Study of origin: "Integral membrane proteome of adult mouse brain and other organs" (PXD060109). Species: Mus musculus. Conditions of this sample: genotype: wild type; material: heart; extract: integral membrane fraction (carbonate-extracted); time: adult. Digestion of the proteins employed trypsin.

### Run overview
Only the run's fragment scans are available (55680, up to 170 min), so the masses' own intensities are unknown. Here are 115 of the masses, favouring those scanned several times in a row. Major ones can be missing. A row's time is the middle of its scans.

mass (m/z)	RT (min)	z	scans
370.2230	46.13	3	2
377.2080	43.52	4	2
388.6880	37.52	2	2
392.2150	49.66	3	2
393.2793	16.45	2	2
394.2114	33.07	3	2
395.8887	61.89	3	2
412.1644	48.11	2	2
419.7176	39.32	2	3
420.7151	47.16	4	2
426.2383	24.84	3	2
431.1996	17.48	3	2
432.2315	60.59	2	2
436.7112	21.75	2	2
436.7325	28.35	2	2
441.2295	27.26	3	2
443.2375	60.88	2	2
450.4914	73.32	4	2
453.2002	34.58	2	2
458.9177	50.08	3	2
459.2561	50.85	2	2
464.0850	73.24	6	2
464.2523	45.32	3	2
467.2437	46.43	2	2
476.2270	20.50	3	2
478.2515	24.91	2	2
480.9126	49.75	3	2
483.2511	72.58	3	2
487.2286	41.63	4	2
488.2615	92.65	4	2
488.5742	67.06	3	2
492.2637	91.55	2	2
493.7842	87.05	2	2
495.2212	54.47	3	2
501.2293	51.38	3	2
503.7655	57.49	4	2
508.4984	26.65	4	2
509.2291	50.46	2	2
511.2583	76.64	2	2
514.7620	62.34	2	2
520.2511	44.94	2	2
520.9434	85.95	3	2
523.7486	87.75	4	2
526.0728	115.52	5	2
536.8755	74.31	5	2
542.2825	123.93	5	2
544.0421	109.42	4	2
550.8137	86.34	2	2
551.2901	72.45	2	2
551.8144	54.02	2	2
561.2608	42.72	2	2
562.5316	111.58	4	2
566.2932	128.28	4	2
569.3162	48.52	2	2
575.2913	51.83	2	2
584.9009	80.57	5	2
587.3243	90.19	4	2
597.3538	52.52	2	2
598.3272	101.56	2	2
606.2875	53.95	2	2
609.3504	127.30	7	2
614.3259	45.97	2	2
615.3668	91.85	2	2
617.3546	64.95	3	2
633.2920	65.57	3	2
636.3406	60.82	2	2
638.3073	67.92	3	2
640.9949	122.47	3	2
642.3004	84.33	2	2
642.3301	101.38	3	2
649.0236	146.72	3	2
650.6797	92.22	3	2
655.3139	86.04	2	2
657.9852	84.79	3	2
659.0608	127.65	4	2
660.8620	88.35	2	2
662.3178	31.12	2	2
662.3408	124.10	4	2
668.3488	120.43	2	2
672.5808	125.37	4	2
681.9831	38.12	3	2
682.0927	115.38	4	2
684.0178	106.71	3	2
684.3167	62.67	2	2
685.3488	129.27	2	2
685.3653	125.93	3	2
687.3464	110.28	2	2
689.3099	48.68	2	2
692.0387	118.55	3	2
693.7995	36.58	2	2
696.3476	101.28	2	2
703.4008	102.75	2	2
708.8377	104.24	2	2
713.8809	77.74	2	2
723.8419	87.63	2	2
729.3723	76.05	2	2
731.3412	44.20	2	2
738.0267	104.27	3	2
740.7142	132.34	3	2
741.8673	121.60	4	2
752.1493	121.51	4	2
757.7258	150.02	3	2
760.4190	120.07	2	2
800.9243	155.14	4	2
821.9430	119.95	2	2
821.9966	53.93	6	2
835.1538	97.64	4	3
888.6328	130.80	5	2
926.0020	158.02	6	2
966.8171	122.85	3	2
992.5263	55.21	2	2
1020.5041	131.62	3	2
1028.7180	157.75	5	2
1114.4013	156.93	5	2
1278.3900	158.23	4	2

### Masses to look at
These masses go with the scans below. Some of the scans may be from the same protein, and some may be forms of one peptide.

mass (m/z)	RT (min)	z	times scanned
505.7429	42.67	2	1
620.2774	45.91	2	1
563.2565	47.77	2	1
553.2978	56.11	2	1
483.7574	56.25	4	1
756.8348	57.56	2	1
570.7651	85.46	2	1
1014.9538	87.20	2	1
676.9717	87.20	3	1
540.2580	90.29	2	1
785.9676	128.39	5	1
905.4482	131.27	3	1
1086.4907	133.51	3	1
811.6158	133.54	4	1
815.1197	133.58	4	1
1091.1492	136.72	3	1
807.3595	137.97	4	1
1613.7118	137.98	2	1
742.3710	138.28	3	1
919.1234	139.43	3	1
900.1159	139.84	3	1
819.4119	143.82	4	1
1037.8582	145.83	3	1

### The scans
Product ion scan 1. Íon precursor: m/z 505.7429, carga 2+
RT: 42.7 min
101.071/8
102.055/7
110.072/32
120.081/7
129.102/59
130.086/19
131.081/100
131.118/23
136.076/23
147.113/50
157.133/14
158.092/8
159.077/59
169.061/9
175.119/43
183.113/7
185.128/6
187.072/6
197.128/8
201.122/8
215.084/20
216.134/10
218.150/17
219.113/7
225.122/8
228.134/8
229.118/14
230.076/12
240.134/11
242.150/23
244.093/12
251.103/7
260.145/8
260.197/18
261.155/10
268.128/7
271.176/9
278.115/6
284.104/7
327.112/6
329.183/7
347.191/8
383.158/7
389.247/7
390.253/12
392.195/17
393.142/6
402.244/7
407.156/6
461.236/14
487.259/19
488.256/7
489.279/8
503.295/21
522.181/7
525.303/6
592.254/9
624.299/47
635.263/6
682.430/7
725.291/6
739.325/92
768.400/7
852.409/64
Peak labels: 131.08 a2, 739.33 y6, 852.41 y7, 159.08 b2, 129.10 y1-H2O, 147.11 y1, 624.30 y5, 136.08 immonium Y, 130.09 y1-NH3, 218.15 y2, 157.13 int AL-CO, 461.24 y4, 229.12 int LD, 244.09 int NE, 201.12 y2-NH3, 347.19 y3, 329.18 y3-H2O, 102.06 immonium E, 522.18 int DYNE, 185.13 int AL, 407.16 int YNE, 393.14 int DYN, 278.12 int YN
Proposed peptides:
  SALDYNEAK - 99%
Source protein: Sarcoplasmic/endoplasmic reticulum calcium ATPase 2 (Atp2a2, O55143) (or a close relative)

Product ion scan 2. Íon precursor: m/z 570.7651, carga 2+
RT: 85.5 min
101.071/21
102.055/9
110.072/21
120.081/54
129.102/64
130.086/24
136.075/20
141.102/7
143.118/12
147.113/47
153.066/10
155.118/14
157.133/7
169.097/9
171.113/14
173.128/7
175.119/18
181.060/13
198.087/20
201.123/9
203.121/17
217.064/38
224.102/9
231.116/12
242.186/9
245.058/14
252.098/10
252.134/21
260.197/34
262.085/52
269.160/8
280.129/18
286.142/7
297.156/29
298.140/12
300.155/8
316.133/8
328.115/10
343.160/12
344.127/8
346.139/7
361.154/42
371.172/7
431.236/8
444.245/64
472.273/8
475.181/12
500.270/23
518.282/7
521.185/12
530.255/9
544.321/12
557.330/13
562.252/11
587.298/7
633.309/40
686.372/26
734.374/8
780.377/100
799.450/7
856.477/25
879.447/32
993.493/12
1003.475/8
Peak labels: 780.38 y6, 129.10 y1-H2O, 120.08 immonium F, 262.09 b2, 147.11 y1, 361.15 b3, 633.31 y5, 260.20 y2, 879.45 y7, 297.16 b3-CH4SO, 130.09 y1-NH3, 500.27 y4-H2O, 198.09 b2-CH4SO, 245.06 b2-NH3, 521.19 int FDT[Formyl]E, 993.49 y8, 562.25 precursor-NH3 2+, 242.19 y2-H2O, 102.06 immonium E, 344.13 b3-NH3, 518.28 y4
Proposed peptides:
  M[Oxidation]NVFDT[Formyl]ELK - 85%
Source protein: Sarcoplasmic/endoplasmic reticulum calcium ATPase 2 (Atp2a2, O55143)

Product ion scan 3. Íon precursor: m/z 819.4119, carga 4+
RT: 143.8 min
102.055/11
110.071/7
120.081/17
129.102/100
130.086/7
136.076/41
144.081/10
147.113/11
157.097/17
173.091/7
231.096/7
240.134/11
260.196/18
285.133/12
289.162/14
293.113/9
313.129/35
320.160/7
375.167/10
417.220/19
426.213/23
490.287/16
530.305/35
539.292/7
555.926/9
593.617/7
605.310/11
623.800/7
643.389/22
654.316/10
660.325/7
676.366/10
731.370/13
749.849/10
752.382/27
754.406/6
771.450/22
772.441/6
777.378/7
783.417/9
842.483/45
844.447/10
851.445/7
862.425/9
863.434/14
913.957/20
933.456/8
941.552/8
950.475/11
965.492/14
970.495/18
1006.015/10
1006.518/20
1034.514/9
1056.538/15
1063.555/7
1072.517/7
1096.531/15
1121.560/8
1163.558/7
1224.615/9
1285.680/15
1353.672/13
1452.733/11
Peak labels: 129.10 a2, 136.08 immonium Y, 752.38 y6, 913.96 y15 2+, 1006.52 a10, 417.22 y7-H2O 2+, 260.20 y2, 970.50 y16 2+, 157.10 b2, 120.08 immonium F, 490.29 y4, 1096.53 y9, 1056.54 y18 2+, 965.49 y8, 863.43 y14 2+, 1353.67 y11, 605.31 y5, 1452.73 y12, 102.06 immonium E, 147.11 y1, 676.37 b6, 1006.02 y17 2+, 375.17 int LTC[Carbamidomethyl], 862.43 b8, 1034.51 b10, 293.11 int YE, 783.42 y13 2+, 623.80 b12-H2O 2+, 231.10 int TE, 130.09 y1-NH3, 1163.56 b11, 173.09 int AT, 851.45 y7, 320.16 b3
Proposed peptides:
  GVYEKVGEATETALTC[Carbamidomethyl]LVEKMNVFDTELK - 99%
Source protein: Sarcoplasmic/endoplasmic reticulum calcium ATPase 2 (Atp2a2, O55143)

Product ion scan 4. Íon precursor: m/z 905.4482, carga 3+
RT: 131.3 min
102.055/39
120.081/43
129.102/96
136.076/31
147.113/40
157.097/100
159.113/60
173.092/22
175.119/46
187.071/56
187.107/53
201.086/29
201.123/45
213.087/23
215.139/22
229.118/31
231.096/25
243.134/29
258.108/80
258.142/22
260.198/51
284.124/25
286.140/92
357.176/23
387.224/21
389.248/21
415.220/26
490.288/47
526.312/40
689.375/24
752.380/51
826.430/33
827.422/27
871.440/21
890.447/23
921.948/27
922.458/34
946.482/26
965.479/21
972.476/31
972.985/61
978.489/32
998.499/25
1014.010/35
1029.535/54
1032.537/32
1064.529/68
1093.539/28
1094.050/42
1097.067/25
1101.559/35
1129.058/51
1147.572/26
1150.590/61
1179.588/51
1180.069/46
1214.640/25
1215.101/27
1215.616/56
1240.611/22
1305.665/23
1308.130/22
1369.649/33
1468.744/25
Compared with scan 3, this peptide measures about 560.30 Da lighter. Recurring here: that scan's y1, y2, y4, y6 and y8.
Peak labels: 157.10 b2, 129.10 a2, 286.14 b3, 258.11 int GEA, 1064.53 y18 2+, 972.99 b18-H2O 2+, 187.07 int GE, 260.20 y2, 1129.06 y19 2+, 752.38 y6, 1179.59 y20 2+, 490.29 y4, 201.12 int VE-CO, 120.08 immonium F, 147.11 y1, 102.06 immonium E, 1014.01 y17 2+, 1369.65 y11, 1032.54 y18-CH4SO 2+, 978.49 y16 2+, 229.12 int VE, 201.09 int EA, 243.13 int EL, 1215.10 y21 2+, 921.95 y15 2+, 231.10 int TE, 1468.74 y12, 1305.67 y11-CH4SO, 357.18 b4, 213.09 int TE-H2O, 215.14 int LT, 1308.13 y23 2+, 1240.61 y10, 258.14 a3, 173.09 int AT, 965.48 y8, 871.44 y14 2+, 387.22 int TALT
Proposed peptides:
  VGEATETALTC[Carbamidomethyl]LVEKM[Oxidation]NVFDTELK - 99%
Source protein: Sarcoplasmic/endoplasmic reticulum calcium ATPase 2 (Atp2a2, O55143)
Probable co-eluting peptide: SVDILELTEQEELLQFHYHTLR (3+), giving 175.12 y1, 187.11 b2, 389.25 y3, 415.22 b4, 526.31 y4, 689.38 y5, 826.43 y6, 1101.56 y8, 1214.64 y9

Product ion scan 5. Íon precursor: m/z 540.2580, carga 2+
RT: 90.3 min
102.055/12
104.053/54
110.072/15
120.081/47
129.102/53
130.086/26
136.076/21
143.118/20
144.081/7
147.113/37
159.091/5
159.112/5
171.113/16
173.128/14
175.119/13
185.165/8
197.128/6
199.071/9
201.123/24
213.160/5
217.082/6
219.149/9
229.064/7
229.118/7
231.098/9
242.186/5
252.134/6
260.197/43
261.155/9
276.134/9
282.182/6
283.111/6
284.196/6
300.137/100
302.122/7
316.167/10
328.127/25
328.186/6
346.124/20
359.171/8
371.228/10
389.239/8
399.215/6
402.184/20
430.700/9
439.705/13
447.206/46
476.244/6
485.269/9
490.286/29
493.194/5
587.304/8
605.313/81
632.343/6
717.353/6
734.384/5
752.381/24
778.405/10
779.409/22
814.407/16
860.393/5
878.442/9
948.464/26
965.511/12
Relative to scan 3, the neutral mass is about 2195.12 Da lighter. The peaks in common include scan 3's y1, y2, y4, y5 and y6.
Peak labels: 300.14 a3, 605.31 y5, 104.05 immonium M, 129.10 y1-H2O, 120.08 immonium F, 260.20 y2, 147.11 y1, 490.29 y4, 130.09 y1-NH3, 948.46 y8, 752.38 y6, 346.12 int DTE, 102.06 immonium E, 371.23 y3-H2O, 199.07 int DT-H2O, 231.10 int TE, 587.30 y5-H2O, 389.24 y3, 229.06 b2, 217.08 int DT, 493.19 int FDTE, 242.19 y2-H2O
Proposed peptides:
  MN[Ammonia-loss]VFDTELK - 75%
Source protein: Sarcoplasmic/endoplasmic reticulum calcium ATPase 2 (Atp2a2, O55143), if the peptide is right

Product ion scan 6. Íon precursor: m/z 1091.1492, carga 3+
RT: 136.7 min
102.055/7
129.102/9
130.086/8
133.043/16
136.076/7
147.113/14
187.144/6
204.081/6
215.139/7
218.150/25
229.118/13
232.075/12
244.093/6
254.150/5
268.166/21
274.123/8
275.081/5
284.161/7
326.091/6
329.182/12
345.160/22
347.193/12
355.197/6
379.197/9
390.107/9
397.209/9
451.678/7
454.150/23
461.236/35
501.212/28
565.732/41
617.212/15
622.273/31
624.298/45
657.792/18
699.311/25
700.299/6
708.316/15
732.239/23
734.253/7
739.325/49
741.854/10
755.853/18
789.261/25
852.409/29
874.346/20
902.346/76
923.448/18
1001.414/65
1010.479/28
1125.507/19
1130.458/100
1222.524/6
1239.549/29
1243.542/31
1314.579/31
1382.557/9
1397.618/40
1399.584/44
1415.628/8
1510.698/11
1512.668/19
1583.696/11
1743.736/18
Relative to scan 1, the neutral mass is about 2260.95 Da heavier. Shared peaks include that scan's y1, y2, y3, y4, y5, y6 and y7.
Peak labels: 1130.46 b9, 902.35 b7, 1001.41 b8, 739.33 y6, 624.30 y5, 1399.58 y12, 565.73 b9 2+, 1397.62 b12-H2O, 461.24 y4, 1243.54 b10, 622.27 b10 2+, 1314.58 b11, 1239.55 y11, 852.41 y7, 501.21 b8 2+, 1010.48 y9, 699.31 b12-H2O 2+, 789.26 b6, 218.15 y2, 454.15 b3, 732.24 b5, 345.16 int IC[Carbamidomethyl]A, 874.35 a7, 1512.67 y13, 1125.51 y10, 923.45 y8, 755.85 b13-H2O 2+, 657.79 b11 2+, 1743.74 y15, 133.04 immonium C(cam), 708.32 b12 2+, 617.21 b4, 147.11 y1, 229.12 int VE, 347.19 y3, 232.08 int C[Carbamidomethyl]A, 329.18 y3-H2O, 1510.70 b13-H2O, 1583.70 y14, 390.11 int C[Carbamidomethyl]ND, 1382.56 y12-NH3, 129.10 y1-H2O, 1415.63 b12, 130.09 y1-NH3, 274.12 int IC[Carbamidomethyl], 102.06 immonium E, 215.14 int TI, 451.68 b7 2+, 136.08 immonium Y, 326.09 b2, 1222.52 y11-NH3, 204.08 int C[Carbamidomethyl]A-CO, 244.09 int NE, 187.14 int TI-CO, 700.30 y12 2+, 275.08 int C[Carbamidomethyl]N
Proposed peptides:
  [Formyl]-C[Carbamidomethyl]HQYDGLVELATIC[Carbamidomethyl]ALC[Carbamidomethyl]NDSALDYNEAK - 75%
Source protein: Sarcoplasmic/endoplasmic reticulum calcium ATPase 2 (Atp2a2, O55143), if the peptide is right

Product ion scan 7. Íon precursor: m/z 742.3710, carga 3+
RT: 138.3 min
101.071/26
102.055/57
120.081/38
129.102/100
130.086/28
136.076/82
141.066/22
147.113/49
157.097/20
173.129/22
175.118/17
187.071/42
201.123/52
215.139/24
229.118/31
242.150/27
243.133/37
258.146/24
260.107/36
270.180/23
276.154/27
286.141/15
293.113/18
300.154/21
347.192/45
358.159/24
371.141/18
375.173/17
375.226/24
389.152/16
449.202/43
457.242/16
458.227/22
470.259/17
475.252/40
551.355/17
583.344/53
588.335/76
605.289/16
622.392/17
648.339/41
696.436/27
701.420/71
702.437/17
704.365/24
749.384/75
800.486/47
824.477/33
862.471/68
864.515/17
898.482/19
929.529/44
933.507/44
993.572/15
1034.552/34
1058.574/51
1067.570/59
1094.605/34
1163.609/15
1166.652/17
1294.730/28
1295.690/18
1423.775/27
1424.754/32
Peak labels: 129.10 a2, 136.08 immonium Y, 749.38 y6, 862.47 y7, 102.06 immonium E, 147.11 y1, 933.51 y8, 449.20 b4, 648.34 y5, 1034.55 y9, 130.09 y1-NH3, 276.15 y2, 258.15 y2-H2O, 375.23 y3, 704.37 b6, 157.10 b2, 375.17 int LTC[Carbamidomethyl], 605.29 b5, 286.14 int VGE, 1163.61 y10
Proposed peptides:
  GVYEK[Formyl]VGEATETALTC[Carbamidomethyl]LVEK - 90%
Source protein: Sarcoplasmic/endoplasmic reticulum calcium ATPase 2 (Atp2a2, O55143) (or a close relative)

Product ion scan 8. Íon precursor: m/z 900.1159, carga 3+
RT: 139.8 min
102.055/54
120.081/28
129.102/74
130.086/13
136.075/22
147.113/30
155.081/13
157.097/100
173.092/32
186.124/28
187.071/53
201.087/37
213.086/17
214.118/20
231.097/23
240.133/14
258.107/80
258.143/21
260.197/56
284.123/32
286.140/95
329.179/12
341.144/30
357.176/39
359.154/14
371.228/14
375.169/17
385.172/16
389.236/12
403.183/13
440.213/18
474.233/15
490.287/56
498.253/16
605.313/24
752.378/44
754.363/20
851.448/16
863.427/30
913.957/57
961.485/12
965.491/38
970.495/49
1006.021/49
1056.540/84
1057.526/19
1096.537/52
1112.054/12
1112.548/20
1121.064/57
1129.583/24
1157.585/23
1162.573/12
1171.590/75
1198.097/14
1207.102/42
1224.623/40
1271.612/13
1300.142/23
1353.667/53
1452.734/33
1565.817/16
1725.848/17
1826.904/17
Compared with scan 4, the neutral mass is about 16.00 Da lighter. The peaks in common include scan 4's b2, b3, b4, y1, y2, y4, y6 and y8. Shifted by that mass, divided by the ion's charge: scan 4's y10 to 1224.62, y11 to 1353.67, y12 to 1452.73, y14 2+ to 863.43, y15 2+ to 913.96.
Peak labels: 157.10 b2, 286.14 b3, 1056.54 y18 2+, 258.11 int GEA, 1171.59 y20 2+, 129.10 a2, 1121.06 y19 2+, 913.96 y15 2+, 490.29 y4, 260.20 y2, 102.06 immonium E, 1353.67 y11, 187.07 int GE, 1096.54 y9, 1006.02 y17 2+, 970.50 y16 2+, 752.38 y6, 1207.10 y21 2+, 1224.62 y10, 357.18 b4, 965.49 y8, 201.09 int EA, 1452.73 y12, 173.09 int AT, 863.43 y14 2+, 147.11 y1, 120.08 immonium F, 186.12 int NV-CO, 605.31 y5, 1300.14 y23 2+, 231.10 int TE, 258.14 a3, 1112.55 y19-NH3 2+, 214.12 int NV, 440.21 b5-H2O, 1826.90 y15, 375.17 int LTC[Carbamidomethyl], 213.09 int TE-H2O, 1725.85 y14, 851.45 y7, 1565.82 y13, 359.15 int GEAT, 1198.10 y21-H2O 2+, 371.23 y3-H2O, 403.18 int ATET, 155.08 int AT-H2O, 1271.61 y22 2+, 130.09 y1-NH3, 1112.05 y19-H2O 2+, 329.18 a4, 1162.57 y20-H2O 2+, 961.49 y16-H2O 2+, 389.24 y3
Proposed peptides:
  VGEATETALTC[Carbamidomethyl]LVEKMNVFDTELK - 99%
Source protein: Sarcoplasmic/endoplasmic reticulum calcium ATPase 2 (Atp2a2, O55143)

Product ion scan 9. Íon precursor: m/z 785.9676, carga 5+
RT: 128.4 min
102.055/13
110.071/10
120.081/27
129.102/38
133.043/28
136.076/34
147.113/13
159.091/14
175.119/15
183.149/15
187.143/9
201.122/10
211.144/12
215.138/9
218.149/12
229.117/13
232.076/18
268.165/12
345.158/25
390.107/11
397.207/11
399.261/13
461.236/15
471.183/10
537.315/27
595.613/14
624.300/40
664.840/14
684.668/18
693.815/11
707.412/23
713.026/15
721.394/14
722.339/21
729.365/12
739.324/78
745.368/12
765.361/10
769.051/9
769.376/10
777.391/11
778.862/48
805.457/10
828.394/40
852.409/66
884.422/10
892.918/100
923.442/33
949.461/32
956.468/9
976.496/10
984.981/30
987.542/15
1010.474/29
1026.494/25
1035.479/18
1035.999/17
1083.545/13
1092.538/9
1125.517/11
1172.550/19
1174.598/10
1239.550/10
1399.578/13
Against scan 1, the neutral mass is about 2915.33 Da heavier. Recurring here: that scan's y1, y2, y4, y5, y6 and y7.
Peak labels: 892.92 b15 2+, 739.32 y6, 852.41 y7, 778.86 b13 2+, 828.39 b14 2+, 624.30 y5, 129.10 y1-H2O, 136.08 immonium Y, 923.44 y8, 949.46 b16 2+, 984.98 b17 2+, 1010.47 y9, 133.04 immonium C(cam), 1026.49 b18-H2O 2+, 345.16 int IC[Carbamidomethyl]A, 232.08 int C[Carbamidomethyl]A, 461.24 y4, 595.61 b15 3+, 229.12 int VE, 399.26 int LATI, 1399.58 y12, 102.06 immonium E, 147.11 y1, 218.15 y2, 1125.52 y10, 693.82 b11 2+, 390.11 int C[Carbamidomethyl]ND, 201.12 y2-NH3, 110.07 immonium H, 1239.55 y11, 215.14 int TI, 187.14 int TI-CO
Proposed peptides:
  DDKPVKC[Carbamidomethyl]HQYDGLVELATIC[Carbamidomethyl]ALC[Carbamidomethyl]NDSALDYNEAK - 99%
Source protein: Sarcoplasmic/endoplasmic reticulum calcium ATPase 2 (Atp2a2, O55143)

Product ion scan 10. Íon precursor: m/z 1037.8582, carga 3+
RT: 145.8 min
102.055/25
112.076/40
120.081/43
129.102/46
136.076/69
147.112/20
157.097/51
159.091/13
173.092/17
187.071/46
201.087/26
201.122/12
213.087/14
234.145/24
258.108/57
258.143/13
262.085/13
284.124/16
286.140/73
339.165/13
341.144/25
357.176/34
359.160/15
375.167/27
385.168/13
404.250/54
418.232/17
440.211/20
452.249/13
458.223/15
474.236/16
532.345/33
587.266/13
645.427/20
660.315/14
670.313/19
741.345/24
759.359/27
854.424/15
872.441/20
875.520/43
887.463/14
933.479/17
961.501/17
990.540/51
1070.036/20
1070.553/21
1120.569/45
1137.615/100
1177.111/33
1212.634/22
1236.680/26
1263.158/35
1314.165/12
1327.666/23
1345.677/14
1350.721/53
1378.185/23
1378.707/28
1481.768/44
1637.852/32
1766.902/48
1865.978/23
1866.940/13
Compared with scan 8, this peptide measures about 413.23 Da heavier. The peaks in common include that scan's b2, b3, b4 and y1. Moved by the same mass, divided by the ion's charge: scan 8's y10 to 1637.85 (y14 here), y11 to 1766.90 (y15 here), y12 to 1865.98 (y16 here), y14 2+ to 1070.04 (y18 2+ here), y15 2+ to 1120.57 (y19 2+ here).
Peak labels: 1137.62 y10, 286.14 b3, 258.11 int GEA, 404.25 y4, 1350.72 y12, 990.54 y9, 157.10 b2, 1766.90 y15, 187.07 int GE, 129.10 a2, 1120.57 y19 2+, 1481.77 y13, 120.08 immonium F, 875.52 y8, 1263.16 y22 2+, 357.18 b4, 532.35 y5, 1177.11 y20 2+, 1637.85 y14, 375.17 int LTC[Carbamidomethyl], 759.36 b8, 1236.68 y11, 201.09 int EA, 102.06 immonium E, 741.35 b8-H2O, 234.15 y2, 1327.67 y23 2+, 1865.98 y16, 1378.19 y24 2+, 1212.63 y21 2+, 645.43 y6, 147.11 y1, 1070.04 y18 2+, 872.44 b9, 440.21 b5-H2O, 670.31 b7-H2O, 933.48 y16 2+, 173.09 int AT, 474.24 int TC[Carbamidomethyl]LV, 458.22 b5, 854.42 b9-H2O, 1345.68 b13, 339.17 b4-H2O, 587.27 b6, 258.14 a3, 262.09 int TC[Carbamidomethyl], 201.12 int LS
Proposed peptides:
  VGEATETALTC[Carbamidomethyl]LVEK[Formyl]MNVFDTELKGLSK - 90%
Source protein: Sarcoplasmic/endoplasmic reticulum calcium ATPase 2 (Atp2a2, O55143)

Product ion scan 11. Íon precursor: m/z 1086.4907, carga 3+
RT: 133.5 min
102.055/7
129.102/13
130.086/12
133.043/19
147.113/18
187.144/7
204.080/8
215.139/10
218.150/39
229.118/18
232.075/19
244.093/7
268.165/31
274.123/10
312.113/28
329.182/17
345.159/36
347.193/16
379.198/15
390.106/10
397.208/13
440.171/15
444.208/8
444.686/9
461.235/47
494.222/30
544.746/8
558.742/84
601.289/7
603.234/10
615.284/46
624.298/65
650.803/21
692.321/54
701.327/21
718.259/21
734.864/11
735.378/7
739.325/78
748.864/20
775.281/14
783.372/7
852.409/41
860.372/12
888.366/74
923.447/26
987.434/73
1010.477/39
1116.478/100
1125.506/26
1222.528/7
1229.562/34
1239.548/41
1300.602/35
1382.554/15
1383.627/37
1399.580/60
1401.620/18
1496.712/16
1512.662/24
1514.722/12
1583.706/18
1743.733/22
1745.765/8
Compared with scan 9, this peptide measures about 668.35 Da lighter. Shared peaks include scan 9's y5, y6, y7, y8, y9, y10, y11 and y12. Moved by the same mass, divided by the ion's charge: that scan's b13 2+ to 444.69 (b7 2+ here), b14 2+ to 494.22 (b8 2+ here), b15 2+ to 558.74 (b9 2+ here), b16 2+ to 615.28 (b10 2+ here), b17 2+ to 650.80 (b11 2+ here).
Peak labels: 1116.48 b9, 558.74 b9 2+, 739.33 y6, 888.37 b7, 987.43 b8, 624.30 y5, 1399.58 y12, 692.32 b12-H2O 2+, 461.24 y4, 615.28 b10 2+, 1239.55 y11, 852.41 y7, 1010.48 y9, 218.15 y2, 1383.63 b12-H2O, 345.16 int IC[Carbamidomethyl]A, 1300.60 b11, 1229.56 b10, 494.22 b8 2+, 312.11 b2, 1125.51 y10, 923.45 y8, 1512.66 y13, 1743.73 y15, 718.26 b5, 650.80 b11 2+, 701.33 b12 2+, 748.86 b13-H2O 2+, 133.04 immonium C(cam), 232.08 int C[Carbamidomethyl]A, 1583.71 y14, 229.12 int VE, 147.11 y1, 329.18 y3-H2O, 1496.71 b13-H2O, 347.19 y3, 440.17 b3, 1382.55 y12-NH3, 775.28 b6, 129.10 y1-H2O, 860.37 a7, 1514.72 b13, 130.09 y1-NH3, 274.12 int IC[Carbamidomethyl], 390.11 int C[Carbamidomethyl]ND, 603.23 b4, 215.14 int TI, 444.69 b7 2+, 204.08 int C[Carbamidomethyl]A-CO, 444.21 y4-NH3, 1222.53 y11-NH3, 244.09 int NE, 187.14 int TI-CO, 102.06 immonium E
Proposed peptides:
  C[Propionamide]HQYDGLVELATIC[Carbamidomethyl]ALC[Carbamidomethyl]NDSALDYNEAK - 75%
Source protein: Sarcoplasmic/endoplasmic reticulum calcium ATPase 2 (Atp2a2, O55143), if the peptide is right

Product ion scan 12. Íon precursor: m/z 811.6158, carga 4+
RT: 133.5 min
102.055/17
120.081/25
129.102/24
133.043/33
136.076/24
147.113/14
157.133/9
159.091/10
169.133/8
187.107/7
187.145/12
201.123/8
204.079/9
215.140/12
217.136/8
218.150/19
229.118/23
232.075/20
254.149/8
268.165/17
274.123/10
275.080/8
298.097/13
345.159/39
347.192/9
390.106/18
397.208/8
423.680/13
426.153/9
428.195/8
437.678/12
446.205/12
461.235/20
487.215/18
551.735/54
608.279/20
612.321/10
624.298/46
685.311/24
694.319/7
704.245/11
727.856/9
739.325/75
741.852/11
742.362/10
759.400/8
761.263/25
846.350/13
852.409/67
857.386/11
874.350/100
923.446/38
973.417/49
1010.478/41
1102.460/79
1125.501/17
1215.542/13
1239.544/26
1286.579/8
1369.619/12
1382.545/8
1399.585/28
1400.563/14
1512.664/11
Compared with scan 9, the neutral mass is about 682.37 Da lighter. Shared peaks include scan 9's y5, y6, y7, y8, y9, y10, y11 and y12. Moved by the same mass, divided by the ion's charge: scan 9's b13 2+ to 437.68 (b7 2+ here), b14 2+ to 487.22 (b8 2+ here), b15 2+ to 551.74 (b9 2+ here), b16 2+ to 608.28 (b10 2+ here).
Peak labels: 874.35 b7, 1102.46 b9, 739.33 y6, 852.41 y7, 551.74 b9 2+, 973.42 b8, 624.30 y5, 1010.48 y9, 345.16 int IC[Carbamidomethyl]A, 923.45 y8, 133.04 a1, 1399.59 y12, 1239.54 y11, 761.26 b6, 136.08 immonium Y, 685.31 b12-H2O 2+, 129.10 y1-H2O, 229.12 int VE, 608.28 b10 2+, 232.08 int C[Carbamidomethyl]A, 461.24 y4, 218.15 y2, 390.11 int C[Carbamidomethyl]ND, 487.22 b8 2+, 102.06 immonium E, 1125.50 y10, 147.11 y1, 1215.54 b10, 846.35 a7, 298.10 b2, 437.68 b7 2+, 446.21 int ATIC[Carbamidomethyl], 1369.62 b12-H2O, 187.15 int TI-CO, 215.14 int TI, 741.85 b13-H2O 2+, 1512.66 y13, 857.39 b15-H2O 2+, 704.25 b5, 274.12 int IC[Carbamidomethyl], 426.15 b3, 347.19 y3, 204.08 int C[Carbamidomethyl]A-CO, 1286.58 b11, 275.08 int C[Carbamidomethyl]N, 1382.55 y12-NH3, 201.12 y2-NH3, 694.32 b12 2+
Proposed peptides:
  C[Carbamidomethyl]HQYDGLVELATIC[Carbamidomethyl]ALC[Carbamidomethyl]NDSALDYNEAK - 99%
Source protein: Sarcoplasmic/endoplasmic reticulum calcium ATPase 2 (Atp2a2, O55143)

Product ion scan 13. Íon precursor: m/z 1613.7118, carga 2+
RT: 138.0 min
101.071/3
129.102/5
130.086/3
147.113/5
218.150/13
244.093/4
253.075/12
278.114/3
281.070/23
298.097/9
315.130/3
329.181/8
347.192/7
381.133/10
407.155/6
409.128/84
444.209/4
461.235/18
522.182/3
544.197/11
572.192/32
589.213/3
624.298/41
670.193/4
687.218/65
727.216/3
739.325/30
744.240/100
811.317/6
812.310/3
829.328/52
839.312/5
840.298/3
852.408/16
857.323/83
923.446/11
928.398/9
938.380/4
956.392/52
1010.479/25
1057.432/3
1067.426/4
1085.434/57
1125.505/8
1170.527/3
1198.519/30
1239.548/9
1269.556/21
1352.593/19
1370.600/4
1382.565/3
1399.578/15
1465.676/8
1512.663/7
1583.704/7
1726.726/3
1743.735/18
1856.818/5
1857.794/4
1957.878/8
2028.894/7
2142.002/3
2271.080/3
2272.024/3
Relative to scan 12, this peptide measures about 17.03 Da lighter. Recurring here: that scan's y6, y7, y8, y9, y10, y11, y12 and y13. Moved by the same mass: that scan's b2 to 281.07, b3 to 409.13, b5 to 687.22, b6 to 744.24, b7 to 857.32.
Peak labels: 744.24 b6, 409.13 b3, 857.32 b7, 687.22 b5, 1085.43 b9, 956.39 b8, 829.33 a7, 624.30 y5, 572.19 b4, 1198.52 b10, 739.33 y6, 1010.48 y9, 281.07 b2, 1269.56 b11, 1352.59 b12-H2O, 1743.74 y15, 461.24 y4, 852.41 y7, 1399.58 y12, 218.15 y2, 253.08 a2, 544.20 a4, 923.45 y8, 381.13 a3, 1239.55 y11, 928.40 a8, 329.18 y3-H2O, 1465.68 b13-H2O, 1957.88 y17, 1125.51 y10, 1512.66 y13, 347.19 y3, 1583.70 y14, 2028.89 y18, 407.16 int QYD, 1856.82 y16, 839.31 b7-H2O, 147.11 y1, 129.10 y1-H2O, 938.38 b8-H2O, 670.19 b5-NH3, 1370.60 b12, 1067.43 b9-H2O, 444.21 y4-NH3, 244.09 int NE, 727.22 b6-NH3, 1170.53 a10, 840.30 b7-NH3, 315.13 int NEA, 278.11 int YN, 130.09 y1-NH3, 522.18 int DYNE, 101.07 immonium Q
Proposed peptides:
  C[Pyro-carbamidomethyl]HQYDGLVELATIC[Carbamidomethyl]ALC[Carbamidomethyl]NDSALDYNEAK - 75%
Source protein: Sarcoplasmic/endoplasmic reticulum calcium ATPase 2 (Atp2a2, O55143), if the peptide is right

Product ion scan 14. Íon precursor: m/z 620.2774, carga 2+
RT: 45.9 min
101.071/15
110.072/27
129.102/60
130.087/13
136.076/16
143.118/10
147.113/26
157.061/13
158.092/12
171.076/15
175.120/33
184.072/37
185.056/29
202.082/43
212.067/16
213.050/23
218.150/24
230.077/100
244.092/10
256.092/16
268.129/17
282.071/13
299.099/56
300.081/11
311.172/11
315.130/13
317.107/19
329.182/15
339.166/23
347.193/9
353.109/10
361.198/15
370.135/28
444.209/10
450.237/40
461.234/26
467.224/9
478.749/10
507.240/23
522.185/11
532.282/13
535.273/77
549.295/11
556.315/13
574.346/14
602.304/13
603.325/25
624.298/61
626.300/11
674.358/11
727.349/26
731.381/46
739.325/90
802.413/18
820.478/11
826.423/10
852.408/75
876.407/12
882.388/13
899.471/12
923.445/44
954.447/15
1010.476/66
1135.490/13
Compared with scan 1, the neutral mass is about 229.07 Da heavier. Recurring here: scan 1's y1, y2, y3, y4, y5, y6 and y7.
Peak labels: 230.08 b2, 739.33 y6, 852.41 y7, 1010.48 y9, 624.30 y5, 129.10 y1-H2O, 299.10 b3-H2O, 923.45 y8, 202.08 a2, 370.14 b4-H2O, 461.23 y4, 147.11 y1, 218.15 y2, 213.05 b2-NH3, 317.11 b3, 136.08 immonium Y, 212.07 b2-H2O, 329.18 y3-H2O, 130.09 y1-NH3, 315.13 int NEA, 522.19 int DYNE, 300.08 b3-NH3, 244.09 int NE, 444.21 y4-NH3, 347.19 y3
Proposed peptides:
  NDSALDYNEAK - 99%
Source protein: Sarcoplasmic/endoplasmic reticulum calcium ATPase 2 (Atp2a2, O55143) (or a close relative)

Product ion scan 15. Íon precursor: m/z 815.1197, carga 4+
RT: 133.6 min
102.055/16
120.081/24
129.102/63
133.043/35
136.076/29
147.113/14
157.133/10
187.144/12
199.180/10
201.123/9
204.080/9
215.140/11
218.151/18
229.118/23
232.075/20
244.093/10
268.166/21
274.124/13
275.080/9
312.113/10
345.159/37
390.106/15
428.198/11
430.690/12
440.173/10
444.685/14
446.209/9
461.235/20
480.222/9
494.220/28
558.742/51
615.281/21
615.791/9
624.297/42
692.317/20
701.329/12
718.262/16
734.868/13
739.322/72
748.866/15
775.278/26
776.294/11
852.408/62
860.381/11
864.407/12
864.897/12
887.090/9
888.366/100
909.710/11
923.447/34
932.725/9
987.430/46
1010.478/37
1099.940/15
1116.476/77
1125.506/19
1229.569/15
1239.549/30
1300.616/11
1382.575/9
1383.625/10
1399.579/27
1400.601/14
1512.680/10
Against scan 12, the neutral mass is about 14.02 Da heavier. Shared peaks include scan 12's y6, y7, y8, y9, y10, y11, y12 and y13. Moved by the same mass: that scan's b2 to 312.11, b3 to 440.17, b5 to 718.26, b6 to 775.28, b7 to 888.37.
Peak labels: 888.37 b7, 1116.48 b9, 739.32 y6, 129.10 y1-H2O, 852.41 y7, 558.74 b9 2+, 987.43 b8, 624.30 y5, 345.16 int IC[Carbamidomethyl]A, 1010.48 y9, 133.04 immonium C(cam), 923.45 y8, 1239.55 y11, 136.08 immonium Y, 494.22 b8 2+, 1399.58 y12, 775.28 b6, 229.12 int VE, 615.28 b10 2+, 232.08 int C[Carbamidomethyl]A, 461.24 y4, 692.32 b12-H2O 2+, 1125.51 y10, 218.15 y2, 718.26 b5, 102.06 immonium E, 748.87 b13-H2O 2+, 390.11 int C[Carbamidomethyl]ND, 1229.57 b10, 444.69 b7 2+, 147.11 y1, 274.12 int IC[Carbamidomethyl], 864.90 b15-NH3 2+, 864.41 b15-H2O 2+, 701.33 b12 2+, 187.14 int TI-CO, 1300.62 b11, 215.14 int TI, 1383.63 b12-H2O, 440.17 b3, 1512.68 y13, 312.11 b2, 244.09 int NE, 446.21 int ATIC[Carbamidomethyl], 275.08 int C[Carbamidomethyl]N, 201.12 y2-NH3, 204.08 int C[Carbamidomethyl]A-CO
Proposed peptides:
  C[Propionamide]HQYDGLVELATIC[Carbamidomethyl]ALC[Carbamidomethyl]NDSALDYNEAK - 75%
Source protein: Sarcoplasmic/endoplasmic reticulum calcium ATPase 2 (Atp2a2, O55143), if the peptide is right

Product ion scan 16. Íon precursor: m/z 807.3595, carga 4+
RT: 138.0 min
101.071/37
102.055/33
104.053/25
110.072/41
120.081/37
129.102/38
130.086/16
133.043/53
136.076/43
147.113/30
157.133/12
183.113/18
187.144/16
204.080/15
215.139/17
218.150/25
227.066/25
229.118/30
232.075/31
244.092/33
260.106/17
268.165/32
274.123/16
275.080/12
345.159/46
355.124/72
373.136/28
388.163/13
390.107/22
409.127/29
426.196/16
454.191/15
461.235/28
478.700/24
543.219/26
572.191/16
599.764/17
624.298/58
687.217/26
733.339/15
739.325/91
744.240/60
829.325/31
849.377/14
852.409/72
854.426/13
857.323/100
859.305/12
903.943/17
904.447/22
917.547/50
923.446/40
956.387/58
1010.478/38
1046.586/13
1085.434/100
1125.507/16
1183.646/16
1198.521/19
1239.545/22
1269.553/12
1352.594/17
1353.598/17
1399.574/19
Against scan 12, this peptide measures about 17.03 Da lighter. Shared peaks include scan 12's y5, y6, y7, y8, y9, y10, y11 and y12. Moved by the same mass: that scan's b3 to 409.13, b5 to 687.22, b6 to 744.24, b7 to 857.32, b8 to 956.39.
Peak labels: 857.32 b7, 1085.43 b9, 739.33 y6, 852.41 y7, 744.24 b6, 956.39 b8, 624.30 y5, 133.04 immonium C(cam), 345.16 int IC[Carbamidomethyl]A, 136.08 immonium Y, 110.07 immonium H, 923.45 y8, 1010.48 y9, 129.10 y1-H2O, 101.07 immonium Q, 244.09 int NE, 102.06 immonium E, 829.33 a7, 232.08 int C[Carbamidomethyl]A, 147.11 y1, 229.12 int VE, 409.13 b3, 461.24 y4, 543.22 b9 2+, 687.22 b5, 218.15 y2, 478.70 b8 2+, 1239.55 y11, 390.11 int C[Carbamidomethyl]ND, 1198.52 b10, 1399.57 y12, 215.14 int TI, 1353.60 b12-H2O 13C, 599.76 b10 2+, 1352.59 b12-H2O, 274.12 int IC[Carbamidomethyl], 1125.51 y10, 130.09 y1-NH3, 187.14 int TI-CO, 572.19 b4, 733.34 b13-H2O 2+, 204.08 int C[Carbamidomethyl]A-CO, 388.16 int LC[Carbamidomethyl]N, 275.08 int C[Carbamidomethyl]N, 1269.55 b11
Proposed peptides:
  C[Pyro-carbamidomethyl]HQYDGLVELATIC[Carbamidomethyl]ALC[Carbamidomethyl]NDSALDYNEAK - 70%
Source protein: Sarcoplasmic/endoplasmic reticulum calcium ATPase 2 (Atp2a2, O55143), if the peptide is right

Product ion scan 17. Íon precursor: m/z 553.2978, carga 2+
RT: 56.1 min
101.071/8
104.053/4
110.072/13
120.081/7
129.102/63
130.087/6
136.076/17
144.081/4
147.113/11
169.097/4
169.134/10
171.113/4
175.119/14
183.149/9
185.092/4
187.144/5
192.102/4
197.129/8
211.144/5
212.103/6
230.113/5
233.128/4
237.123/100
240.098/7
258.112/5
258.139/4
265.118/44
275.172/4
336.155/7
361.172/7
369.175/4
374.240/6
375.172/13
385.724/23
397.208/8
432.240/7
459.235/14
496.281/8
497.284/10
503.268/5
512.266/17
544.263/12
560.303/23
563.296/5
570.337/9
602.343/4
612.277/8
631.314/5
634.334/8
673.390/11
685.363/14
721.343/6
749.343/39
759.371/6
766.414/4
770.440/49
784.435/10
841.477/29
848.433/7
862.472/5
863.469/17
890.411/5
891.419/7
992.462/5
Peak labels: 237.12 a2, 129.10 y1-H2O, 770.44 y7, 265.12 b2, 841.48 y8, 560.30 y5, 385.72 y7 2+, 136.08 immonium Y, 673.39 y6, 147.11 y1, 183.15 int PI-CO, 101.07 immonium Q, 397.21 int PIGE, 336.16 b3, 130.09 y1-NH3, 374.24 y3, 211.14 int PI, 169.10 int AP, 275.17 y2, 171.11 int IG
Proposed peptides:
  TYAPIGEVQK - 99%
Source protein: Sarcoplasmic/endoplasmic reticulum calcium ATPase 2 (Atp2a2, O55143)

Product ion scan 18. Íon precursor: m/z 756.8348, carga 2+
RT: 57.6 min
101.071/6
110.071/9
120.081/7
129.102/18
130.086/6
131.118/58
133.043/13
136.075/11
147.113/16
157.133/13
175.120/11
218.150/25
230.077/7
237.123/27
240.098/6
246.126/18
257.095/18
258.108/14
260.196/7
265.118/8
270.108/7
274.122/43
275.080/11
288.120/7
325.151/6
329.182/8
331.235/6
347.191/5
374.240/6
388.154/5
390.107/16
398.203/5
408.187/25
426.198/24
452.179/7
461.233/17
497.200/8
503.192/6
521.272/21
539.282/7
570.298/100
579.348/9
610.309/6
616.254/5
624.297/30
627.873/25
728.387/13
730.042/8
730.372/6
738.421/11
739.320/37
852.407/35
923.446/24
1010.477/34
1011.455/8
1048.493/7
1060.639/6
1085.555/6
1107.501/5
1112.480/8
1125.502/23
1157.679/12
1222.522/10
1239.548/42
Relative to scan 14, this peptide measures about 273.11 Da heavier. The peaks in common include that scan's y2, y3, y4, y5, y6, y7, y8 and y9. Moved by the same mass: that scan's b2 to 503.19 (b4 here).
Peak labels: 274.12 b2, 1239.55 y11, 739.32 y6, 852.41 y7, 1010.48 y9, 624.30 y5, 218.15 y2, 923.45 y8, 1125.50 y10, 129.10 y1-H2O, 246.13 a2, 461.23 y4, 147.11 y1, 390.11 int C[Carbamidomethyl]ND, 133.04 immonium C(cam), 136.08 immonium Y, 1222.52 y11-NH3, 329.18 y3-H2O, 130.09 y1-NH3, 503.19 b4, 347.19 y3, 1107.50 y10-H2O
Proposed peptides:
  LC[Carbamidomethyl]NDSALDYNEAK - 99%
Source protein: Sarcoplasmic/endoplasmic reticulum calcium ATPase 2 (Atp2a2, O55143) (or a close relative)

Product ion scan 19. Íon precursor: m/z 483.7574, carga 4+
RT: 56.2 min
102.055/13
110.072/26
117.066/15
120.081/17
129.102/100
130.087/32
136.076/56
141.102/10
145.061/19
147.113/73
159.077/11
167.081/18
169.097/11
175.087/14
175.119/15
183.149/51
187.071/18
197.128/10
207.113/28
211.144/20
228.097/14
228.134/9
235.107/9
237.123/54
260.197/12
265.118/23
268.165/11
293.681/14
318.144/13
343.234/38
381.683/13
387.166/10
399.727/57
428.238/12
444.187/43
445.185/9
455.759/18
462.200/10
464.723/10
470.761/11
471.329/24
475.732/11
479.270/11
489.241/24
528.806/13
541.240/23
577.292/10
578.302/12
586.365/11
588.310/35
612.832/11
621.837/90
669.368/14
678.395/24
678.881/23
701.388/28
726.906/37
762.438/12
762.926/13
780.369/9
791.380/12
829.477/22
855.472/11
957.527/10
Peak labels: 129.10 y1-H2O, 621.84 y11 2+, 147.11 y1, 136.08 immonium Y, 343.23 y3, 726.91 y13 2+, 130.09 y1-NH3, 701.39 y6, 471.33 y4, 829.48 y7, 145.06 b2, 117.07 a2, 228.10 b3-H2O, 293.68 y5 2+, 669.37 y12-H2O 2+, 102.06 immonium E, 528.81 y9 2+, 268.17 int PIG, 612.83 y11-H2O 2+, 470.76 y8-NH3 2+, 479.27 y8 2+, 957.53 y8, 462.20 b5-H2O
Proposed peptides:
  GSTYAPIGEVQKDDKPVK - 99%
Source protein: Sarcoplasmic/endoplasmic reticulum calcium ATPase 2 (Atp2a2, O55143)

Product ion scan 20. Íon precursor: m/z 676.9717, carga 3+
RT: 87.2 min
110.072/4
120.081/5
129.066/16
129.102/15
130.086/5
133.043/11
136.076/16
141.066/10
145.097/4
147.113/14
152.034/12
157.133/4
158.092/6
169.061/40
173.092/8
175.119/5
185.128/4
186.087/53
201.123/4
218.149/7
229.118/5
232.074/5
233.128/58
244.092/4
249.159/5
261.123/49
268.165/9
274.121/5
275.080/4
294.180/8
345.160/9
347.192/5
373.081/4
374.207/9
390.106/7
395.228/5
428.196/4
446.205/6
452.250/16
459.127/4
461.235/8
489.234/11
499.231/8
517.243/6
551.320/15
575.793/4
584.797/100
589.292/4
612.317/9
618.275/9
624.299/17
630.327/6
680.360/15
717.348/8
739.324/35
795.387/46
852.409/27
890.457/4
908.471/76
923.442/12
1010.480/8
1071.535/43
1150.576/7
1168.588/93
Relative to scan 18, this peptide measures about 516.24 Da heavier. Recurring here: that scan's y2, y3, y4, y5, y6, y7, y8 and y9.
Peak labels: 739.32 y6, 852.41 y7, 624.30 y5, 136.08 immonium Y, 129.10 y1-H2O, 147.11 y1, 923.44 y8, 133.04 immonium C(cam), 268.17 b3-H2O, 612.32 b6-H2O, 345.16 int IC[Carbamidomethyl]A, 173.09 b2, 461.24 y4, 499.23 b5-H2O, 1010.48 y9, 390.11 int C[Carbamidomethyl]ND, 218.15 y2, 517.24 b5, 446.21 b4, 630.33 b6, 130.09 y1-NH3, 347.19 y3, 428.20 b4-H2O, 201.12 y2-NH3, 145.10 a2
Proposed peptides:
  ATIC[Carbamidomethyl]ALC[Carbamidomethyl]NDSALDYNEAK - 99%
Source protein: Sarcoplasmic/endoplasmic reticulum calcium ATPase 2 (Atp2a2, O55143) (or a close relative)

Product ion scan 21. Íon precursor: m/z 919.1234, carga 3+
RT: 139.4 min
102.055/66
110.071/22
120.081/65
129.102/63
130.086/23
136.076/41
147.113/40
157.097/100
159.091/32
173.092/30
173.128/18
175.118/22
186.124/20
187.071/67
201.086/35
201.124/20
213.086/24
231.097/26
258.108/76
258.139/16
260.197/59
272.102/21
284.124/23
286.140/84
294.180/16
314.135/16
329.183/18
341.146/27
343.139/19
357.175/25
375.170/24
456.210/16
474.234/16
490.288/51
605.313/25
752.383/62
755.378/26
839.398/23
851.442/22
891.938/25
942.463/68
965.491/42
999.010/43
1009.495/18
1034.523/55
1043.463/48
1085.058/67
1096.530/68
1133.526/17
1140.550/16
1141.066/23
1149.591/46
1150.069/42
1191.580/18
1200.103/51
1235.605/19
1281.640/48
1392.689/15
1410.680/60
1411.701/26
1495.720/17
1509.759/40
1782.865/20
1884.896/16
Against scan 8, this peptide measures about 57.02 Da heavier. The peaks in common include that scan's y1, y2, y4, y5, y6, y7, y8 and y9. Moved by the same mass, divided by the ion's charge: that scan's y10 to 1281.64, y11 to 1410.68, y12 to 1509.76, y14 to 1782.87, y14 2+ to 891.94.
Peak labels: 157.10 b2, 286.14 b3, 258.11 int GEA, 1096.53 y9, 942.46 y15 2+, 1085.06 y18 2+, 187.07 int GE, 102.06 immonium E, 120.08 immonium F, 129.10 a2, 752.38 y6, 1410.68 y11, 260.20 y2, 1034.52 y17 2+, 490.29 y4, 1200.10 y20 2+, 1281.64 y10, 1149.59 y19 2+, 999.01 y16 2+, 965.49 y8, 1509.76 y12, 147.11 y1, 201.09 int EA, 173.09 int AT, 231.10 int TE, 755.38 y12 2+, 891.94 y14 2+, 357.18 b4, 605.31 y5, 213.09 int TE-H2O, 375.17 int LTC[Carbamidomethyl], 130.09 y1-NH3, 1141.07 y19-NH3 2+, 851.44 y7, 1782.87 y14, 1235.61 y21 2+, 1191.58 y20-NH3 2+, 329.18 a4, 1133.53 b11, 1140.55 y19-H2O 2+, 474.23 int TC[Carbamidomethyl]LV, 1392.69 y11-H2O
Proposed peptides:
  VGEATETALTC[Carbamidomethyl]LVEK[Carbamidomethyl]MNVFDTELK - 90%
Source protein: Sarcoplasmic/endoplasmic reticulum calcium ATPase 2 (Atp2a2, O55143)

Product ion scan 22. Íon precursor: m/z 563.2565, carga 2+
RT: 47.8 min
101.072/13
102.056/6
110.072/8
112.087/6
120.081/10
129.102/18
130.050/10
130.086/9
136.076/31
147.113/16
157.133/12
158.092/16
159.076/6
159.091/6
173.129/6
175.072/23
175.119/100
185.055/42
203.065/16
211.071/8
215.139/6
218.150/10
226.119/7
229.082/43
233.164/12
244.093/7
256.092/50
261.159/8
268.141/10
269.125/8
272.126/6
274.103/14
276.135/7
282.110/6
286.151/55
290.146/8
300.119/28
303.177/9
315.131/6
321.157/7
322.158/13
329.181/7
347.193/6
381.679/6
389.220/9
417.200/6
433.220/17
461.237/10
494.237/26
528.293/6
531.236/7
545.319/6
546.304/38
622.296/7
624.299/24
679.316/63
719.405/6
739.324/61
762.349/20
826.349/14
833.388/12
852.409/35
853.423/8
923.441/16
Relative to scan 14, the neutral mass is about 114.04 Da lighter. Shared peaks include scan 14's y1, y2, y3, y4, y5, y6, y7 and y8. Moved by the same mass: that scan's b3 to 203.07 (b2 here).
Peak labels: 739.32 y6, 256.09 b3-H2O, 185.06 b2-H2O, 852.41 y7, 136.08 immonium Y, 624.30 y5, 175.07 a2, 129.10 y1-H2O, 203.07 b2, 923.44 y8, 147.11 y1, 274.10 b3, 218.15 y2, 461.24 y4, 130.09 y1-NH3, 329.18 y3-H2O, 102.06 immonium E, 315.13 int NEA, 347.19 y3
Proposed peptides:
  DSALDYNEAK - 99%
Source protein: Sarcoplasmic/endoplasmic reticulum calcium ATPase 2 (Atp2a2, O55143) (or a close relative)

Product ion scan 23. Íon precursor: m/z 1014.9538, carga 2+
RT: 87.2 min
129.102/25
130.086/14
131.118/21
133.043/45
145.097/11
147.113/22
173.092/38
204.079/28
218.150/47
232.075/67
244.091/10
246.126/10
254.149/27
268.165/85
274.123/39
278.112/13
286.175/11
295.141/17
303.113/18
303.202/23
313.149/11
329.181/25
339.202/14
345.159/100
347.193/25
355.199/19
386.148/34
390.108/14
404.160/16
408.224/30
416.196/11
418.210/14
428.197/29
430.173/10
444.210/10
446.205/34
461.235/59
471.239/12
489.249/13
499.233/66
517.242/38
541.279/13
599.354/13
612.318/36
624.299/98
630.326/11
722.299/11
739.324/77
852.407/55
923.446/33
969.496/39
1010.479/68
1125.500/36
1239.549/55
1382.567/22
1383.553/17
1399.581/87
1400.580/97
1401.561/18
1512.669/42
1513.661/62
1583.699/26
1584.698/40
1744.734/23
The same neutral mass as scan 20, at another charge and at about the same time. Recurring here: that scan's y2, y3, y4, y5, y6, y7, y8 and y9.
Peak labels: 345.16 int IC[Carbamidomethyl]A, 624.30 y5, 1400.58 y12 13C, 1399.58 y12, 268.17 b3-H2O, 739.32 y6, 1010.48 y9, 232.08 int C[Carbamidomethyl]A, 499.23 b5-H2O, 1513.66 y13 13C, 461.24 y4, 1239.55 y11, 852.41 y7, 218.15 y2, 133.04 immonium C(cam), 1512.67 y13, 1584.70 y14 13C, 274.12 int IC[Carbamidomethyl], 517.24 b5, 173.09 b2, 1125.50 y10, 612.32 b6-H2O, 446.21 b4, 923.45 y8, 428.20 b4-H2O, 204.08 int C[Carbamidomethyl]A-CO, 1583.70 y14, 329.18 y3-H2O, 347.19 y3, 129.10 y1-H2O, 147.11 y1, 130.09 y1-NH3, 390.11 int C[Carbamidomethyl]ND, 418.21 a4, 489.25 a5, 278.11 int YN, 286.18 b3, 722.30 y6-NH3, 145.10 a2, 630.33 b6, 244.09 int NE, 444.21 y4-NH3, 246.13 int IC[Carbamidomethyl]-CO
Proposed peptides:
  ATIC[Carbamidomethyl]ALC[Carbamidomethyl]NDSALDYNEAK - 99%
Source protein: Sarcoplasmic/endoplasmic reticulum calcium ATPase 2 (Atp2a2, O55143) (or a close relative)

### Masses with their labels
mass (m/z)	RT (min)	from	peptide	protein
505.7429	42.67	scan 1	SALDYNEAK	Atp2a2 (or a close relative)
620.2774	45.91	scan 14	NDSALDYNEAK	Atp2a2 (or a close relative)
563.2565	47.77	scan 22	DSALDYNEAK	Atp2a2 (or a close relative)
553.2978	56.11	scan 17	TYAPIGEVQK	Atp2a2
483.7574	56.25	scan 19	GSTYAPIGEVQKDDKPVK	Atp2a2
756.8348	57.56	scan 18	LC[Carbamidomethyl]NDSALDYNEAK	Atp2a2 (or a close relative)
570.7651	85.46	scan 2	M[Oxidation]NVFDT[Formyl]ELK	Atp2a2
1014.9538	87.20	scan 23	ATIC[Carbamidomethyl]ALC[Carbamidomethyl]NDSALDYNEAK	Atp2a2 (or a close relative)
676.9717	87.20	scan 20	ATIC[Carbamidomethyl]ALC[Carbamidomethyl]NDSALDYNEAK	Atp2a2 (or a close relative)
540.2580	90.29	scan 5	MN[Ammonia-loss]VFDTELK (uncertain)	Atp2a2, if the peptide is right
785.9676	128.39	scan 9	DDKPVKC[Carbamidomethyl]HQYDGLVELATIC[Carbamidomethyl]ALC[Carbamidomethyl]NDSALDYNEAK	Atp2a2
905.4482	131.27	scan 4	VGEATETALTC[Carbamidomethyl]LVEKM[Oxidation]NVFDTELK	Atp2a2
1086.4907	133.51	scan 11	C[Propionamide]HQYDGLVELATIC[Carbamidomethyl]ALC[Carbamidomethyl]NDSALDYNEAK (uncertain)	Atp2a2, if the peptide is right
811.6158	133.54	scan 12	C[Carbamidomethyl]HQYDGLVELATIC[Carbamidomethyl]ALC[Carbamidomethyl]NDSALDYNEAK	Atp2a2
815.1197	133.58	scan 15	C[Propionamide]HQYDGLVELATIC[Carbamidomethyl]ALC[Carbamidomethyl]NDSALDYNEAK (uncertain)	Atp2a2, if the peptide is right
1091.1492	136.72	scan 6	[Formyl]-C[Carbamidomethyl]HQYDGLVELATIC[Carbamidomethyl]ALC[Carbamidomethyl]NDSALDYNEAK (uncertain)	Atp2a2, if the peptide is right
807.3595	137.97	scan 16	C[Pyro-carbamidomethyl]HQYDGLVELATIC[Carbamidomethyl]ALC[Carbamidomethyl]NDSALDYNEAK (uncertain)	Atp2a2, if the peptide is right
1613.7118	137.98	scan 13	C[Pyro-carbamidomethyl]HQYDGLVELATIC[Carbamidomethyl]ALC[Carbamidomethyl]NDSALDYNEAK (uncertain)	Atp2a2, if the peptide is right
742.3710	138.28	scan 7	GVYEK[Formyl]VGEATETALTC[Carbamidomethyl]LVEK	Atp2a2 (or a close relative)
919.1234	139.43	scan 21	VGEATETALTC[Carbamidomethyl]LVEK[Carbamidomethyl]MNVFDTELK	Atp2a2
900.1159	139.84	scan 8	VGEATETALTC[Carbamidomethyl]LVEKMNVFDTELK	Atp2a2
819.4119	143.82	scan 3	GVYEKVGEATETALTC[Carbamidomethyl]LVEKMNVFDTELK	Atp2a2
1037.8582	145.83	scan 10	VGEATETALTC[Carbamidomethyl]LVEK[Formyl]MNVFDTELKGLSK	Atp2a2

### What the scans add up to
- Scans 1, 2, 3, 4, 7, 8, 9, 10, 12, 14, 17, 18, 19, 20, 21, 22 and 23: 14 peptides of Sarcoplasmic/endoplasmic reticulum calcium ATPase 2 (Atp2a2, O55143). These scans cover residues 386-464 of its 1044 residues. 6 of the peptides could also come from a close relative. Scans 5, 6, 11, 13, 15 and 16 may belong here too.